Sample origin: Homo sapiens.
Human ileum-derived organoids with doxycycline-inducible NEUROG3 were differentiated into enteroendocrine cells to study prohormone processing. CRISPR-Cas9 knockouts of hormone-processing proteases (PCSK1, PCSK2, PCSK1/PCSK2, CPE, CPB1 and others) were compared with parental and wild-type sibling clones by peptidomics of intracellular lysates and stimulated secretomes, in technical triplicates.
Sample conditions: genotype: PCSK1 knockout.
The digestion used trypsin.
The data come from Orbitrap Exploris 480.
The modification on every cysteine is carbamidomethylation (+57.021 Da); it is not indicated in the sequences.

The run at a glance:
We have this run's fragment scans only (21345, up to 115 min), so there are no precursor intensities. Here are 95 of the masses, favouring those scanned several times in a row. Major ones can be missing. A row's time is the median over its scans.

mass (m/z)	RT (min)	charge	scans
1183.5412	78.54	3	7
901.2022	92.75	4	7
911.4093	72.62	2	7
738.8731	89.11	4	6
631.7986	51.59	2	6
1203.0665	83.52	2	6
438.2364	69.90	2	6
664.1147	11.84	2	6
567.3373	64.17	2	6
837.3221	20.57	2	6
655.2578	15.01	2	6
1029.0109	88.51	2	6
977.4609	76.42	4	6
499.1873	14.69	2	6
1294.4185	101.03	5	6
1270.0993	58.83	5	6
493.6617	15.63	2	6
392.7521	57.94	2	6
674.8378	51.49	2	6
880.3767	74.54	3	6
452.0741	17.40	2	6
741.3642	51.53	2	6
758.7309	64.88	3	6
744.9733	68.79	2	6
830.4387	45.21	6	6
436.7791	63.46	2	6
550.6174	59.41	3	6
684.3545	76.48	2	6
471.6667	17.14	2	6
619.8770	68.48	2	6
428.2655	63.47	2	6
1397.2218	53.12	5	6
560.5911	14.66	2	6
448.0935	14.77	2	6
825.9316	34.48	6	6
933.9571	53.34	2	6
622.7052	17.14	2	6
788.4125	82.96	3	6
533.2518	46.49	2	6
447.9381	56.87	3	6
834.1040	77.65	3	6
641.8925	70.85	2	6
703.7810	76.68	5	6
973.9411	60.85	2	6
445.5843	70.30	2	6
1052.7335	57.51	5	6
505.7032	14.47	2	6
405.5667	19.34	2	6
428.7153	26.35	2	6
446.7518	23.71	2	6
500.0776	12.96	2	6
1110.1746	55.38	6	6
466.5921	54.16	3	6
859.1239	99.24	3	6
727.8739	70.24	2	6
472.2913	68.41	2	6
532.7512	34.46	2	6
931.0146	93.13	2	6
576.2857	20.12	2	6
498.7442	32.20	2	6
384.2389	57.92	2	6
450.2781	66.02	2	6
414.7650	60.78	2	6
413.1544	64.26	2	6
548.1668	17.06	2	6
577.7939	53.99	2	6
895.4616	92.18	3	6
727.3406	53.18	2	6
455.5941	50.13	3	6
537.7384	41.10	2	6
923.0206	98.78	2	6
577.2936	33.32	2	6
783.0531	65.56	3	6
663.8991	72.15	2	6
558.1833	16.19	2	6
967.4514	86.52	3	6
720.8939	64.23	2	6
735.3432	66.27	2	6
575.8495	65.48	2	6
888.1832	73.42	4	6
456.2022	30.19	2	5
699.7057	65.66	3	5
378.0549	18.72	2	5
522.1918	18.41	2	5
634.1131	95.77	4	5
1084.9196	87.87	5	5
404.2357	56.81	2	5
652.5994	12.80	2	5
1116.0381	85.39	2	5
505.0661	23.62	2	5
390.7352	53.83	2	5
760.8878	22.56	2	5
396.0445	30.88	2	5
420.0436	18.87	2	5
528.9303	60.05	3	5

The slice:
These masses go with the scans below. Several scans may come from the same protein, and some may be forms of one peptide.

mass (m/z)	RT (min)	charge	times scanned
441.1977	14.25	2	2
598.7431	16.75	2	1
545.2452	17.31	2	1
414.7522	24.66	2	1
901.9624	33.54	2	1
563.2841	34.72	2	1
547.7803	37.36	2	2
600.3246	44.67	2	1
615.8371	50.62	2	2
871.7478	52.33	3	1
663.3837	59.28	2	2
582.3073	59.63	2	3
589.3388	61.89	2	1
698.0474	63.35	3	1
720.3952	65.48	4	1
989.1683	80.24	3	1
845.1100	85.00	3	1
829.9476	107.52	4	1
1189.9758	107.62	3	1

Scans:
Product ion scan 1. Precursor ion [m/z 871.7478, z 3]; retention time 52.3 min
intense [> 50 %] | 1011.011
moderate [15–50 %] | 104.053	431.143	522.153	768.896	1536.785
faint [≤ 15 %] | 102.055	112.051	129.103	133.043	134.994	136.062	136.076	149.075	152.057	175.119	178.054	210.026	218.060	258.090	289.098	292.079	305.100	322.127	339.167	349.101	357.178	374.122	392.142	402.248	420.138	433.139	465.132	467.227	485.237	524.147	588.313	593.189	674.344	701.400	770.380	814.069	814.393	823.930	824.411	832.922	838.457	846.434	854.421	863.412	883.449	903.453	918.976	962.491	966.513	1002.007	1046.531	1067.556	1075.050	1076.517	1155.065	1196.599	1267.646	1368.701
Fragment annotation:
175.119 y1 +R
402.248 y3 +QV
588.313 y5 +AD
701.400 y6 +I
838.457 y7 +H
966.513 y8 +Q
1067.556 y9 +T
1196.599 y10 +E
1267.646 y11 +A
1368.701 y12 +T
1536.785 y14 +PA
768.896 y14^2+
832.922 y15^2+ +Q
883.449 y16^2+ +T
918.976 y17^2+ +A
962.491 y18^2+ +S
1011.011 y19^2+ +P
1046.531 y20^2+ +A
1075.050 y21^2+ +G
1155.065 y22^2+ +C
305.100 b2 +[Acetyl]-MM
465.132 b3 +C
522.153 b4 +G
593.189 b5 +A
823.930 y15-18^2+
824.411 y15-17^2+
1002.007 y19-18^2+
218.060 int(CG)
289.098 int(CGA)
292.079 int(MC)
349.101 int(MCG)
357.178 int(PSAT)
420.138 int(MCGA)
485.237 int(PSATQ)
102.055 imm(E)
104.053 imm(M)
133.043 imm(C(cam))
ID: [Acetyl]-MMCGAPSATQPATAETQHIADQVR (0.99)
Protein: Cystatin-B (CSTB, P04080)

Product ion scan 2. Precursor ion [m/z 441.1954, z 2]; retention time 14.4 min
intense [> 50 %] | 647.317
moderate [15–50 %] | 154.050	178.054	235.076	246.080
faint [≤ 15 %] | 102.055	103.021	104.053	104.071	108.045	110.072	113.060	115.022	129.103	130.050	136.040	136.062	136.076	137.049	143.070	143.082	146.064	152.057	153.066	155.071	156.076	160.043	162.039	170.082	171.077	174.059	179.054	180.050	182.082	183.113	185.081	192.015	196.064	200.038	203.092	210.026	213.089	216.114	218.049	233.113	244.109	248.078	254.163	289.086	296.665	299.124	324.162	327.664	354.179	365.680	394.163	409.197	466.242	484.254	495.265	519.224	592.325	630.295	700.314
Fragment annotation:
182.082 y1 +Y
394.163 y3 +PD
647.317 y5 +PR
324.162 y5^2+
235.076 b2 +SM[Oxidation]
700.314 b6
630.295 y5-17
171.077 b2-64
409.197 precursor-64^2+
466.242 int(PRPD)
104.053 imm(M)
136.076 imm(Y)
ID: SM[Oxidation]PRPDY (0.65)
Protein: Mucin-13 (MUC13, Q9H3R2), if the peptide is right

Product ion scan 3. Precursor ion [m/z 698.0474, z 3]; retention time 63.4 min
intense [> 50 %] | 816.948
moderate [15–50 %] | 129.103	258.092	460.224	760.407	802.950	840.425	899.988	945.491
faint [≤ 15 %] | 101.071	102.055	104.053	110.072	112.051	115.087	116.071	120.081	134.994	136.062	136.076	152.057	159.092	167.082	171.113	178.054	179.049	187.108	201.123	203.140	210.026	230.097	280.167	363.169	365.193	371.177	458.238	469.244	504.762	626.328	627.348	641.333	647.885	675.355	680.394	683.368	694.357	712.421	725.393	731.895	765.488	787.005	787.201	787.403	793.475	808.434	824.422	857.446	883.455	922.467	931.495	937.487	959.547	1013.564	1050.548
Fragment annotation:
203.140 y2 +LA
363.169 y3 +C
460.224 y4 +P
1013.564 y9
458.238 b4
626.328 b6 +PA
725.393 b7 +V
840.425 b8 +D
469.244 b9^2+ +P
504.762 b10^2+ +A
675.355 b13^2+ +ANR
731.895 b14^2+ +L
760.407 b15^2+ +G
816.948 b16^2+ +L
945.491 b18^2+ +PC
808.434 b16-17^2+
187.108 a2
171.113 int(AV)
230.097 int(PC-28)
258.092 int(PC)
371.177 int(LPC)
ID: DVSRPAVDPAANRLGLPCLA (0.99)
Protein: Neuropeptide W (NPW, Q8N729)

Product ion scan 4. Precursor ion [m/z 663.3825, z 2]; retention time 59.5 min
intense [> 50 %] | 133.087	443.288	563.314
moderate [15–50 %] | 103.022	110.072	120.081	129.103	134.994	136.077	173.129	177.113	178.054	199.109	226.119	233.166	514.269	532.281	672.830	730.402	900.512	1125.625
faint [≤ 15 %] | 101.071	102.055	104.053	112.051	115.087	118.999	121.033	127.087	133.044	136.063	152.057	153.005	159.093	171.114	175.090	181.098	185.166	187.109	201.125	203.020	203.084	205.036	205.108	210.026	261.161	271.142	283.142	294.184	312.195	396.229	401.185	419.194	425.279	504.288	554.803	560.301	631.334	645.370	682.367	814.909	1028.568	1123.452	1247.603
Fragment annotation:
560.301 y4
631.334 y5 +A
730.402 y6 +V
900.512 y8 +GI
1028.568 y9 +Q
1125.625 y10 +P
563.314 y10^2+
201.125 b2 +SI
554.803 y10-17^2+
173.129 a2
283.142 int(PQG)
396.229 int(IPQG)
101.071 imm(Q)
159.093 imm(W)
ID: SIPQGIVAAWRQ (0.99)
Protein: Mesothelin (MSLN, Q13421)

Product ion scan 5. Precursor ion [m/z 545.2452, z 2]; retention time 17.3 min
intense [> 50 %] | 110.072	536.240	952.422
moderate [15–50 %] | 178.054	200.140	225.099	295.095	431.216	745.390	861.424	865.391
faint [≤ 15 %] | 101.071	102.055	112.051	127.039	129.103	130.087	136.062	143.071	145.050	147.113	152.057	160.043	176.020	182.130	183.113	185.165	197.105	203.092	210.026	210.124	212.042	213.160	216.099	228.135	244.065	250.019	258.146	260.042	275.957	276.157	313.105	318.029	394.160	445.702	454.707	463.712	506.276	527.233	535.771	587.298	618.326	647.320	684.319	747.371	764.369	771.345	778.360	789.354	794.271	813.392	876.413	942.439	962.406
Fragment annotation:
394.160 y3 +PDY
647.320 y5 +PR
778.360 y6 +M
865.391 y7 +S
952.422 y8 +S
225.099 b2 +HS
454.707 b8^2+
445.702 b8-18^2+
197.105 a2
536.240 precursor-18^2+
110.072 imm(H)
ID: HSSMPRPDY (0.99)
Protein: Mucin-13 (MUC13, Q9H3R2)

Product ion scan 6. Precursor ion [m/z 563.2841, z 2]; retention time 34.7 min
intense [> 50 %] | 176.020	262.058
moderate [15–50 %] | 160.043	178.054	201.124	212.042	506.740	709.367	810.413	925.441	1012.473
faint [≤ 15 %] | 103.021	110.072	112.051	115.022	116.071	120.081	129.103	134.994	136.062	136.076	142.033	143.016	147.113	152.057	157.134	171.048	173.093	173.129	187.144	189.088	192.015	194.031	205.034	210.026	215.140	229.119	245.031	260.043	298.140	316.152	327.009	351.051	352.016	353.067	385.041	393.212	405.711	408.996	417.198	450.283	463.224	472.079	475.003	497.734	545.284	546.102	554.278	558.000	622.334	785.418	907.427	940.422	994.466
Fragment annotation:
147.113 y1 +K
450.283 y3 +FR
622.334 y5 +GD
709.367 y6 +S
810.413 y7 +T
405.711 y7^2+
925.441 y8 +D
463.224 y8^2+
1012.473 y9 +S
506.740 y9^2+
201.124 b2 +IS
316.152 b3 +D
417.198 b4 +T
129.103 y1-18
907.427 y8-18
994.466 y9-18
497.734 y9-18^2+
298.140 b3-18
173.129 a2
554.278 precursor-18^2+
120.081 imm(F)
ID: ISDTSGDFRK (0.99)
Protein: Annexin A2 (ANXA2, P07355) (or a close relative)

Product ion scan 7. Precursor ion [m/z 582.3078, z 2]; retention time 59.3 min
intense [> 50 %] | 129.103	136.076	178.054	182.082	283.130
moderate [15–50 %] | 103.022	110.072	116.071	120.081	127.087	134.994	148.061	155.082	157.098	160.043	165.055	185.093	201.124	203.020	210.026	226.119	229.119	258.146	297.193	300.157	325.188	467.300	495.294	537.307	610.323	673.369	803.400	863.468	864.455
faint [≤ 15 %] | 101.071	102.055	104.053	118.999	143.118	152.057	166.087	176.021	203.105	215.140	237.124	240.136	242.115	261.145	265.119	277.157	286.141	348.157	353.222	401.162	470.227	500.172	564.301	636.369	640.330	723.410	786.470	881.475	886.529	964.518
Fragment annotation:
182.082 y1 +Y
283.130 y2 +T
155.082 b2 +GP
226.119 b3 +A
325.188 b4 +V
495.294 b6 +GI
610.323 b7 +D
723.410 b8 +L
881.475 b10 +GT
265.119 y2-18
863.468 b10-18
964.518 b11-18
127.087 a2
297.193 a4
467.300 a6
286.141 int(GID)
136.076 imm(Y)
ID: GPAVGIDLGTTY (0.99)
Protein: Heat shock cognate 71 kDa protein (HSPA8, P11142)

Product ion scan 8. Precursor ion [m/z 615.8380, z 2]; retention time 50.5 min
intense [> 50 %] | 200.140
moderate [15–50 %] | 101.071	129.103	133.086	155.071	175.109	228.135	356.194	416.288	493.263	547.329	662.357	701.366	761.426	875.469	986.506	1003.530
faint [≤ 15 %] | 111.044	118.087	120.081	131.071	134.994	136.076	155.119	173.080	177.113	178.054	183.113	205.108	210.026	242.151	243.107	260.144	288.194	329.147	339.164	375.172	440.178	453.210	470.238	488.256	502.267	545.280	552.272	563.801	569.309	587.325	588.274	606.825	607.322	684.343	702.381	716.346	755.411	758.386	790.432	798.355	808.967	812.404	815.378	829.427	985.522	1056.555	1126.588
Fragment annotation:
118.087 y1 +V
175.109 y2 +G
288.194 y3 +I
416.288 y4 +K
547.329 y5 +M
662.357 y6 +D
761.426 y7 +V
875.469 y8 +N
1003.530 y9 +Q
502.267 y9^2+
228.135 b2 +NL
356.194 b3 +Q
470.238 b4 +N
569.309 b5 +V
815.378 b7 +DM
1056.555 b9 +KI
985.522 y9-18
986.506 y9-17
493.263 y9-18^2+
339.164 b3-17
453.210 b4-17
798.355 b7-17
200.140 a2
606.825 precursor-18^2+
607.322 precursor-17^2+
242.151 int(LQ)
260.144 int(MK)
329.147 int(NVD)
375.172 int(DMK)
488.256 int(DMKI)
101.071 imm(Q)
ID: NLQNVDMKIGV (0.99)
Protein: CD44 antigen (CD44, P16070)

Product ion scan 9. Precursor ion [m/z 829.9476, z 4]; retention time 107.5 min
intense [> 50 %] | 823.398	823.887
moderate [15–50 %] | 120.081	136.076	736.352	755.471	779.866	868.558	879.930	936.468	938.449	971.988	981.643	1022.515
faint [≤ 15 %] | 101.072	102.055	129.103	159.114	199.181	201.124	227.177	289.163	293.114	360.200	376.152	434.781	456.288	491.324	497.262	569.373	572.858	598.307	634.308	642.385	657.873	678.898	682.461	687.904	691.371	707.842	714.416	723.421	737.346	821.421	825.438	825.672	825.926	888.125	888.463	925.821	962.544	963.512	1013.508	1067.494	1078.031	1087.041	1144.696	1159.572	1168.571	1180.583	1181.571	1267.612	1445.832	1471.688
Fragment annotation:
289.163 y2 +NR
360.200 y3 +A
497.262 y4 +H
598.307 y5 +T
938.449 y8 +DPQ
1067.494 y9 +E
1180.583 y10 +L
1267.612 y11 +S
634.308 y11^2+
707.842 y12^2+ +F
1471.688 y13 +G
736.352 y13^2+
779.866 y14^2+ +S
823.398 y15^2+ +S
879.930 y16^2+ +L
936.468 y17^2+ +L
971.988 y18^2+ +A
1022.515 y19^2+ +T
1087.041 y20^2+ +E
1168.571 y21^2+ +Y
642.385 b6
755.471 b7 +I
868.558 b8 +L
434.781 b8^2+
981.643 b9 +L
491.324 b9^2+
1144.696 b10 +Y
572.858 b10^2+
687.904 b12^2+ +ET
1445.832 b13 +A
723.421 b13^2+
1013.508 y19-18^2+
1078.031 y20-18^2+
1159.572 y21-18^2+
678.898 b12-18^2+
714.416 b13-18^2+
159.114 a2
825.438 precursor-18^4+
199.181 int(IL-28)
201.124 int(LS)
227.177 int(IL)
293.114 int(YE)
456.288 int(VKDL)
101.072 imm(Q)
102.055 imm(E)
120.081 imm(F)
136.076 imm(Y)
ID: SVKDLVILLYETALLSSGFSLEDPQTHANR (0.99)
Protein: Heat shock protein HSP 90-alpha (HSP90AA1, P07900)

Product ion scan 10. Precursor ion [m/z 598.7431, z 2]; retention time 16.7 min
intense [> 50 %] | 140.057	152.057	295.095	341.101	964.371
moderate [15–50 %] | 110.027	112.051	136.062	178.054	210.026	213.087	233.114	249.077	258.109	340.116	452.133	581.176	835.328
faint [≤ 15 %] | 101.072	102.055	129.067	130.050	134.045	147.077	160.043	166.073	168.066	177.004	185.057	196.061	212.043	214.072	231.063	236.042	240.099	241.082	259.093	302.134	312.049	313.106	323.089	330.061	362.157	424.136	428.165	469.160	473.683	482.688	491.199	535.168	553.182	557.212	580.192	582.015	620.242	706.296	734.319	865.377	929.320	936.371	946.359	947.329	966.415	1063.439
Fragment annotation:
134.045 y1 +D
233.114 y2 +V
362.157 y3 +E
491.199 y4 +E
865.377 y7 +SRM
966.415 y8 +T
231.063 b2 +DD
835.328 b7
964.371 b8 +E
482.688 b8^2+
1063.439 b9 +V
946.359 b8-18
473.683 b8-18^2+
936.371 a8
102.055 imm(E)
ID: DDTSRMEEVD (0.99)
Protein: Heat shock protein HSP 90-alpha (HSP90AA1, P07900)

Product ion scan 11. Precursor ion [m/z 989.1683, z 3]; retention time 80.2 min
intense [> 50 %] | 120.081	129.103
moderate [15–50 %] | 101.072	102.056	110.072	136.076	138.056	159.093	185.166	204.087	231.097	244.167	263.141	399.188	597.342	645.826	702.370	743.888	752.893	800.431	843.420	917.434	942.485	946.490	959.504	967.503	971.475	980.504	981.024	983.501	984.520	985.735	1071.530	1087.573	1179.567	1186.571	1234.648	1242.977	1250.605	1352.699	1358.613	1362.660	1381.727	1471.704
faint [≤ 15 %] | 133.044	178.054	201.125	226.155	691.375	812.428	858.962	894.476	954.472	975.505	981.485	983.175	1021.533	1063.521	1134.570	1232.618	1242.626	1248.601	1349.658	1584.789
Fragment annotation:
244.167 y2 +PK
597.342 y5 +PQQ
812.428 y7 +NT
959.504 y8 +F
1087.573 y9 +K
1234.648 y10 +F
1381.727 y11 +F
691.375 y11^2+
843.420 b7
942.485 b8 +V
1071.530 b9 +E
1186.571 b10 +D
1358.613 b12 +GD
1471.704 b13 +I
1584.789 b14 +I
1134.570 b19^2+
129.103 y1-18
226.155 y2-18
1352.699 b23-18^2+
983.175 precursor-18^3+
983.501 precursor-17^3+
101.072 imm(Q)
102.056 imm(E)
120.081 imm(F)
136.076 imm(Y)
ID: [Gln->pyro-Glu]-QQGRNYIVEDGDIIFFKFNTPQQPK (0.99)
Protein: Obg-like ATPase 1 (OLA1, Q9NTK5)

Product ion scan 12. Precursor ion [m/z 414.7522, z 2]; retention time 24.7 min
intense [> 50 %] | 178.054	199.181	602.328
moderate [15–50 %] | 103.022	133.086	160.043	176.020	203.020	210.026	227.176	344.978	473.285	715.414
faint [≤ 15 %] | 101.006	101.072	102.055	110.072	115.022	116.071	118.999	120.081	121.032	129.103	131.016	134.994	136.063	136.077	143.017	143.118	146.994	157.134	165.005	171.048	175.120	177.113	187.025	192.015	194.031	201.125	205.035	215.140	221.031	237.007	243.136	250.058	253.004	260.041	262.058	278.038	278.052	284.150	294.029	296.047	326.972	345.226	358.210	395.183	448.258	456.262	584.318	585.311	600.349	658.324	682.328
Fragment annotation:
175.120 y1 +R
345.226 y3 +GL
473.285 y4 +Q
602.328 y5 +E
715.414 y6 +L
358.210 y6^2+
227.176 b2 +LL
456.262 y4-17
584.318 y5-18
199.181 a2
101.072 imm(Q)
102.055 imm(E)
ID: LLEQGLR (0.99)
Protein: Fatty acid synthase (FASN, P49327) (or a close relative)

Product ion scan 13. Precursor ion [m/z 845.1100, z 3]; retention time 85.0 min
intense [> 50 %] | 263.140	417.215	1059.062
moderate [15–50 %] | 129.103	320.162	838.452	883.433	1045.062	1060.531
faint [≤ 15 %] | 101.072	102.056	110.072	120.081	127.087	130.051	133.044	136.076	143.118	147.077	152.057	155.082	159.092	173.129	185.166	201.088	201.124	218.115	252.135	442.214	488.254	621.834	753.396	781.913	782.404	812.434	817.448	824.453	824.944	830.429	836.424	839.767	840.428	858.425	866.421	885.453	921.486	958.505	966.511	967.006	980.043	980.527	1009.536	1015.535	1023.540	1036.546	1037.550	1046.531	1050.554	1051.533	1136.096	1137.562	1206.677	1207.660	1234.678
Fragment annotation: none
ID: none found

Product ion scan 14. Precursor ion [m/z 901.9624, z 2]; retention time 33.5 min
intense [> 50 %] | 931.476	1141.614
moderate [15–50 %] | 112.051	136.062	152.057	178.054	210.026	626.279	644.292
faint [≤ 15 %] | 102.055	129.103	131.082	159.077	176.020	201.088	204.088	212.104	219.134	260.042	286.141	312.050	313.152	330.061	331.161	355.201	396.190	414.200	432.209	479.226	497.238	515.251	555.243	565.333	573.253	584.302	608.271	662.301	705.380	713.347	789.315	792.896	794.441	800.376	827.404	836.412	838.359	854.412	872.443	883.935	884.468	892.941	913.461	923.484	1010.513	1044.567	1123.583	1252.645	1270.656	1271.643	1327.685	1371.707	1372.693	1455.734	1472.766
Fragment annotation:
219.134 y2 +SL
705.380 y6
931.476 y8 +PE
1044.567 y9 +L
1141.614 y10 +P
1270.656 y11 +E
1371.707 y12 +T
1472.766 y13 +T
159.077 b2 +AS
331.161 b4 +AT
432.209 b5 +T
662.301 b7 +TE
872.443 b9 +PL
1327.685 b13
1455.734 b14 +Q
792.896 b15^2+ +E
836.412 b16^2+ +S
913.461 y8-18
1252.645 y11-18
212.104 b3-18
313.152 b4-18
414.200 b5-18
515.251 b6-18
644.292 b7-18
827.404 b16-18^2+
131.082 a2
892.941 precursor-18^2+
355.201 int(PEK)
565.333 int(PLPEK)
584.302 int(PEKTQ)
713.347 int(PEKTQE)
102.055 imm(E)
ID: ASATTTEPLPEKTQESL (0.99)
Protein: Tumor protein D52 (TPD52, P55327)

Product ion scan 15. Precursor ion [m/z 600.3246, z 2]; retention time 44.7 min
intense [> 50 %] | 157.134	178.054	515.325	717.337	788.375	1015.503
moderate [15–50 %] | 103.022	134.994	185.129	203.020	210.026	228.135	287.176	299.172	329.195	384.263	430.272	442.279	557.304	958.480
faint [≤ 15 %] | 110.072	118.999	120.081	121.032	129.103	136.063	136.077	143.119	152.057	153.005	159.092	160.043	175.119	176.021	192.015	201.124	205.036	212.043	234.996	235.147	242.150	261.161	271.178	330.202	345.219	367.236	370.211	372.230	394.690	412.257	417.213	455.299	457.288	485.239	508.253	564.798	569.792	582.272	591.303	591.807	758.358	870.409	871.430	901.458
Fragment annotation:
175.119 y1 +R
329.195 y3 +PG
442.279 y4 +L
557.304 y5 +D
717.337 y6 +C
788.375 y7 +A
394.690 y7^2+
901.458 y8 +L
958.480 y9 +G
1015.503 y10 +G
508.253 y10^2+
564.798 y11^2+ +L
185.129 b2 +AL
242.150 b3 +G
299.172 b4 +G
412.257 b5 +L
758.358 b8 +ACD
871.430 b9 +L
157.134 a2
271.178 a4
384.263 a5
591.807 precursor-17^2+
228.135 int(LGG)
ID: ALGGLACDLPGR (0.99)
Protein: Mesothelin (MSLN, Q13421)

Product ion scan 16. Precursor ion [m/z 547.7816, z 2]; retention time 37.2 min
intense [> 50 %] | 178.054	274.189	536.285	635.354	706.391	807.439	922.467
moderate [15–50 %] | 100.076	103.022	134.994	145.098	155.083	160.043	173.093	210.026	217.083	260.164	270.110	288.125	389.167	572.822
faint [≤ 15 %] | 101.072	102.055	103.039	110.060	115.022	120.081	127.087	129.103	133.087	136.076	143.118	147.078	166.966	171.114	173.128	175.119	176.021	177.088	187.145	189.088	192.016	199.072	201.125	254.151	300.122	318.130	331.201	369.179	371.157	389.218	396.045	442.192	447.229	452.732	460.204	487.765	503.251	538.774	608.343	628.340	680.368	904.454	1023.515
Fragment annotation:
175.119 y1 +R
274.189 y2 +V
389.218 y3 +D
536.285 y4 +F
635.354 y5 +V
706.391 y6 +A
807.439 y7 +T
922.467 y8 +D
1023.515 y9 +T
173.093 b2 +AT
389.167 b4 +DT
460.204 b5 +A
904.454 y8-18
452.732 y8-18^2+
503.251 y9-18^2+
155.083 b2-18
270.110 b3-18
371.157 b4-18
442.192 b5-18
145.098 a2
538.774 precursor-18^2+
143.118 int(AV-28)
171.114 int(AV)
189.088 int(TD-28)
199.072 int(TD-18)
217.083 int(TD)
300.122 int(TDT-18)
318.130 int(TDT)
120.081 imm(F)
ID: ATDTAVFDVR (0.99)
Protein: Multivesicular body subunit 12A (MVB12A, Q96EY5)

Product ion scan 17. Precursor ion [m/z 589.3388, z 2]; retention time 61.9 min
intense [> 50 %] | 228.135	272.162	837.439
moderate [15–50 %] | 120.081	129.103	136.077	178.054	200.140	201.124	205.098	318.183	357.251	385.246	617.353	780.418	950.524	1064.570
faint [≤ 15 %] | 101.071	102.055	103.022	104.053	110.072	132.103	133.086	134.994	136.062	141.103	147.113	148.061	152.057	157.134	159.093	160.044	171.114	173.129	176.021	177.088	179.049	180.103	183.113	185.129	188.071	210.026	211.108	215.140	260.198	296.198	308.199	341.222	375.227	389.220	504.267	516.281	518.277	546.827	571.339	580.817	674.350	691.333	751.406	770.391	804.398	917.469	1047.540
Fragment annotation:
147.113 y1 +K
260.198 y2 +L
375.227 y3 +D
504.267 y4 +E
617.353 y5 +I
780.418 y6 +Y
837.439 y7 +G
950.524 y8 +I
1064.570 y9 +N
228.135 b2 +LN
341.222 b3 +I
129.103 y1-18
1047.540 y9-17
211.108 b2-17
200.140 a2
580.817 precursor-17^2+
102.055 imm(E)
136.077 imm(Y)
ID: LNIGYIEDLK (0.99)
Protein: Plasminogen activator inhibitor 2 (SERPINB2, P05120)

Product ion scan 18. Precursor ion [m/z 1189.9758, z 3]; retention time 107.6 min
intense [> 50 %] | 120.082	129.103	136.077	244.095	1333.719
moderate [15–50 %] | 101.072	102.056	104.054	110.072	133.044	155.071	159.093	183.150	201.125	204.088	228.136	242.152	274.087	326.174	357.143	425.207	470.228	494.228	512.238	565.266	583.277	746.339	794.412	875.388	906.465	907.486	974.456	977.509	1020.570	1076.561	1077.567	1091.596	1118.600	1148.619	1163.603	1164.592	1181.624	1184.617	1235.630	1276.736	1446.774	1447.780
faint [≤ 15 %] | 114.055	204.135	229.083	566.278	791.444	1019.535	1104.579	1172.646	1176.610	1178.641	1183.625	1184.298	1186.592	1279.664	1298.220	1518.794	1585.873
Fragment annotation:
1176.610 y10
1076.561 y30^3+
1447.780 b14
1518.794 b15 +A
129.103 y1-18
907.486 b18-17^2+
183.150 a2
1183.625 precursor-18^3+
102.056 imm(E)
104.054 imm(M)
133.044 imm(C(cam))
ID: LPEDPLLSGLLDSPALKACLDTAVENMPSLKMK as its M+1 isotope (0.50)
Protein: Fatty acid synthase (FASN, P49327), if the peptide is right

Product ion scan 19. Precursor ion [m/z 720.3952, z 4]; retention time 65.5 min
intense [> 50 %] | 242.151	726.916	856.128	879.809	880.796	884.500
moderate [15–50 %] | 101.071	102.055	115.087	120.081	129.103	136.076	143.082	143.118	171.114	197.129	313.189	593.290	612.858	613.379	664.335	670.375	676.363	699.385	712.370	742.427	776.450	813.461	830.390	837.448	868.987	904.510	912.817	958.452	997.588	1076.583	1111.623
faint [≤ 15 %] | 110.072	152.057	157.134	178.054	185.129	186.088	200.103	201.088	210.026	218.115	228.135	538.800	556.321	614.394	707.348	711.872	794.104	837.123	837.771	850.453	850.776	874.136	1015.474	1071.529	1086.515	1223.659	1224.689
Fragment annotation:
613.379 y5
742.427 y6 +E
813.461 y7 +A
884.500 y8 +A
997.588 y9 +L
1111.623 y10 +N
556.321 y10^2+
1224.689 y11 +I
612.858 y11^2+
670.375 y12^2+ +D
726.916 y13^2+ +L
776.450 y14^2+ +V
868.987 y16^2+ +GQ
904.510 y17^2+ +A
794.104 y22^3+
837.123 y23^3+ +E
856.128 y24^3+ +G
879.809 y25^3+ +A
912.817 y26^3+ +V
143.082 b2 +AA
242.151 b3 +V
313.189 b4 +A
958.452 b10
1071.529 b11 +I
664.335 b14^2+ +AGQ
115.087 a2
143.118 int(AV-28)
157.134 int(IA-28)
171.114 int(AV)
185.129 int(IA)
186.088 int(GQ)
201.088 int(AE)
228.135 int(QV)
101.071 imm(Q)
102.055 imm(E)
ID: AAVAGEDGRMIAGQVLDINLAAEPKVNR (0.99)
Protein: Heterogeneous nuclear ribonucleoproteins C1/C2 (HNRNPC, P07910)

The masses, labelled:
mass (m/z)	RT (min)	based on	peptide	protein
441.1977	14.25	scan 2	SM[Oxidation]PRPDY (uncertain)	MUC13, if the peptide is right
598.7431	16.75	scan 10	DDTSRMEEVD	HSP90AA1
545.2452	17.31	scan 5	HSSMPRPDY	MUC13
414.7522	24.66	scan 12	LLEQGLR	FASN (or a close relative)
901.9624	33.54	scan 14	ASATTTEPLPEKTQESL	TPD52
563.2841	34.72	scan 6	ISDTSGDFRK	ANXA2 (or a close relative)
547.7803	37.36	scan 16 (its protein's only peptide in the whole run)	ATDTAVFDVR	MVB12A (rests on one peptide)
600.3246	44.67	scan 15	ALGGLACDLPGR	MSLN
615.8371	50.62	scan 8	NLQNVDMKIGV	CD44
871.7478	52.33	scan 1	[Acetyl]-MMCGAPSATQPATAETQHIADQVR	CSTB
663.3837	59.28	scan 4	SIPQGIVAAWRQ	MSLN
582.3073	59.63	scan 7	GPAVGIDLGTTY	HSPA8
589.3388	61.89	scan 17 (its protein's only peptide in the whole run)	LNIGYIEDLK	SERPINB2 (rests on one peptide)
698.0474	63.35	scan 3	DVSRPAVDPAANRLGLPCLA	NPW
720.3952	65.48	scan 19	AAVAGEDGRMIAGQVLDINLAAEPKVNR	HNRNPC
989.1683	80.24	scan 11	[Gln->pyro-Glu]-QQGRNYIVEDGDIIFFKFNTPQQPK	OLA1
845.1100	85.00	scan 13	no label	-
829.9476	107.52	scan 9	SVKDLVILLYETALLSSGFSLEDPQTHANR	HSP90AA1
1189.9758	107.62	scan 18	LPEDPLLSGLLDSPALKACLDTAVENMPSLKMK as its M+1 isotope (uncertain)	FASN, if the peptide is right

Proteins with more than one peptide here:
- Scans 4 and 15: 2 peptides of Mesothelin (MSLN, Q13421). These scans cover residues 184-195 and 262-273 of its 630 residues.
- Scans 9 and 10: 2 peptides of Heat shock protein HSP 90-alpha (HSP90AA1, P07900). These scans cover residues 658-687 and 723-732 of its 732 residues.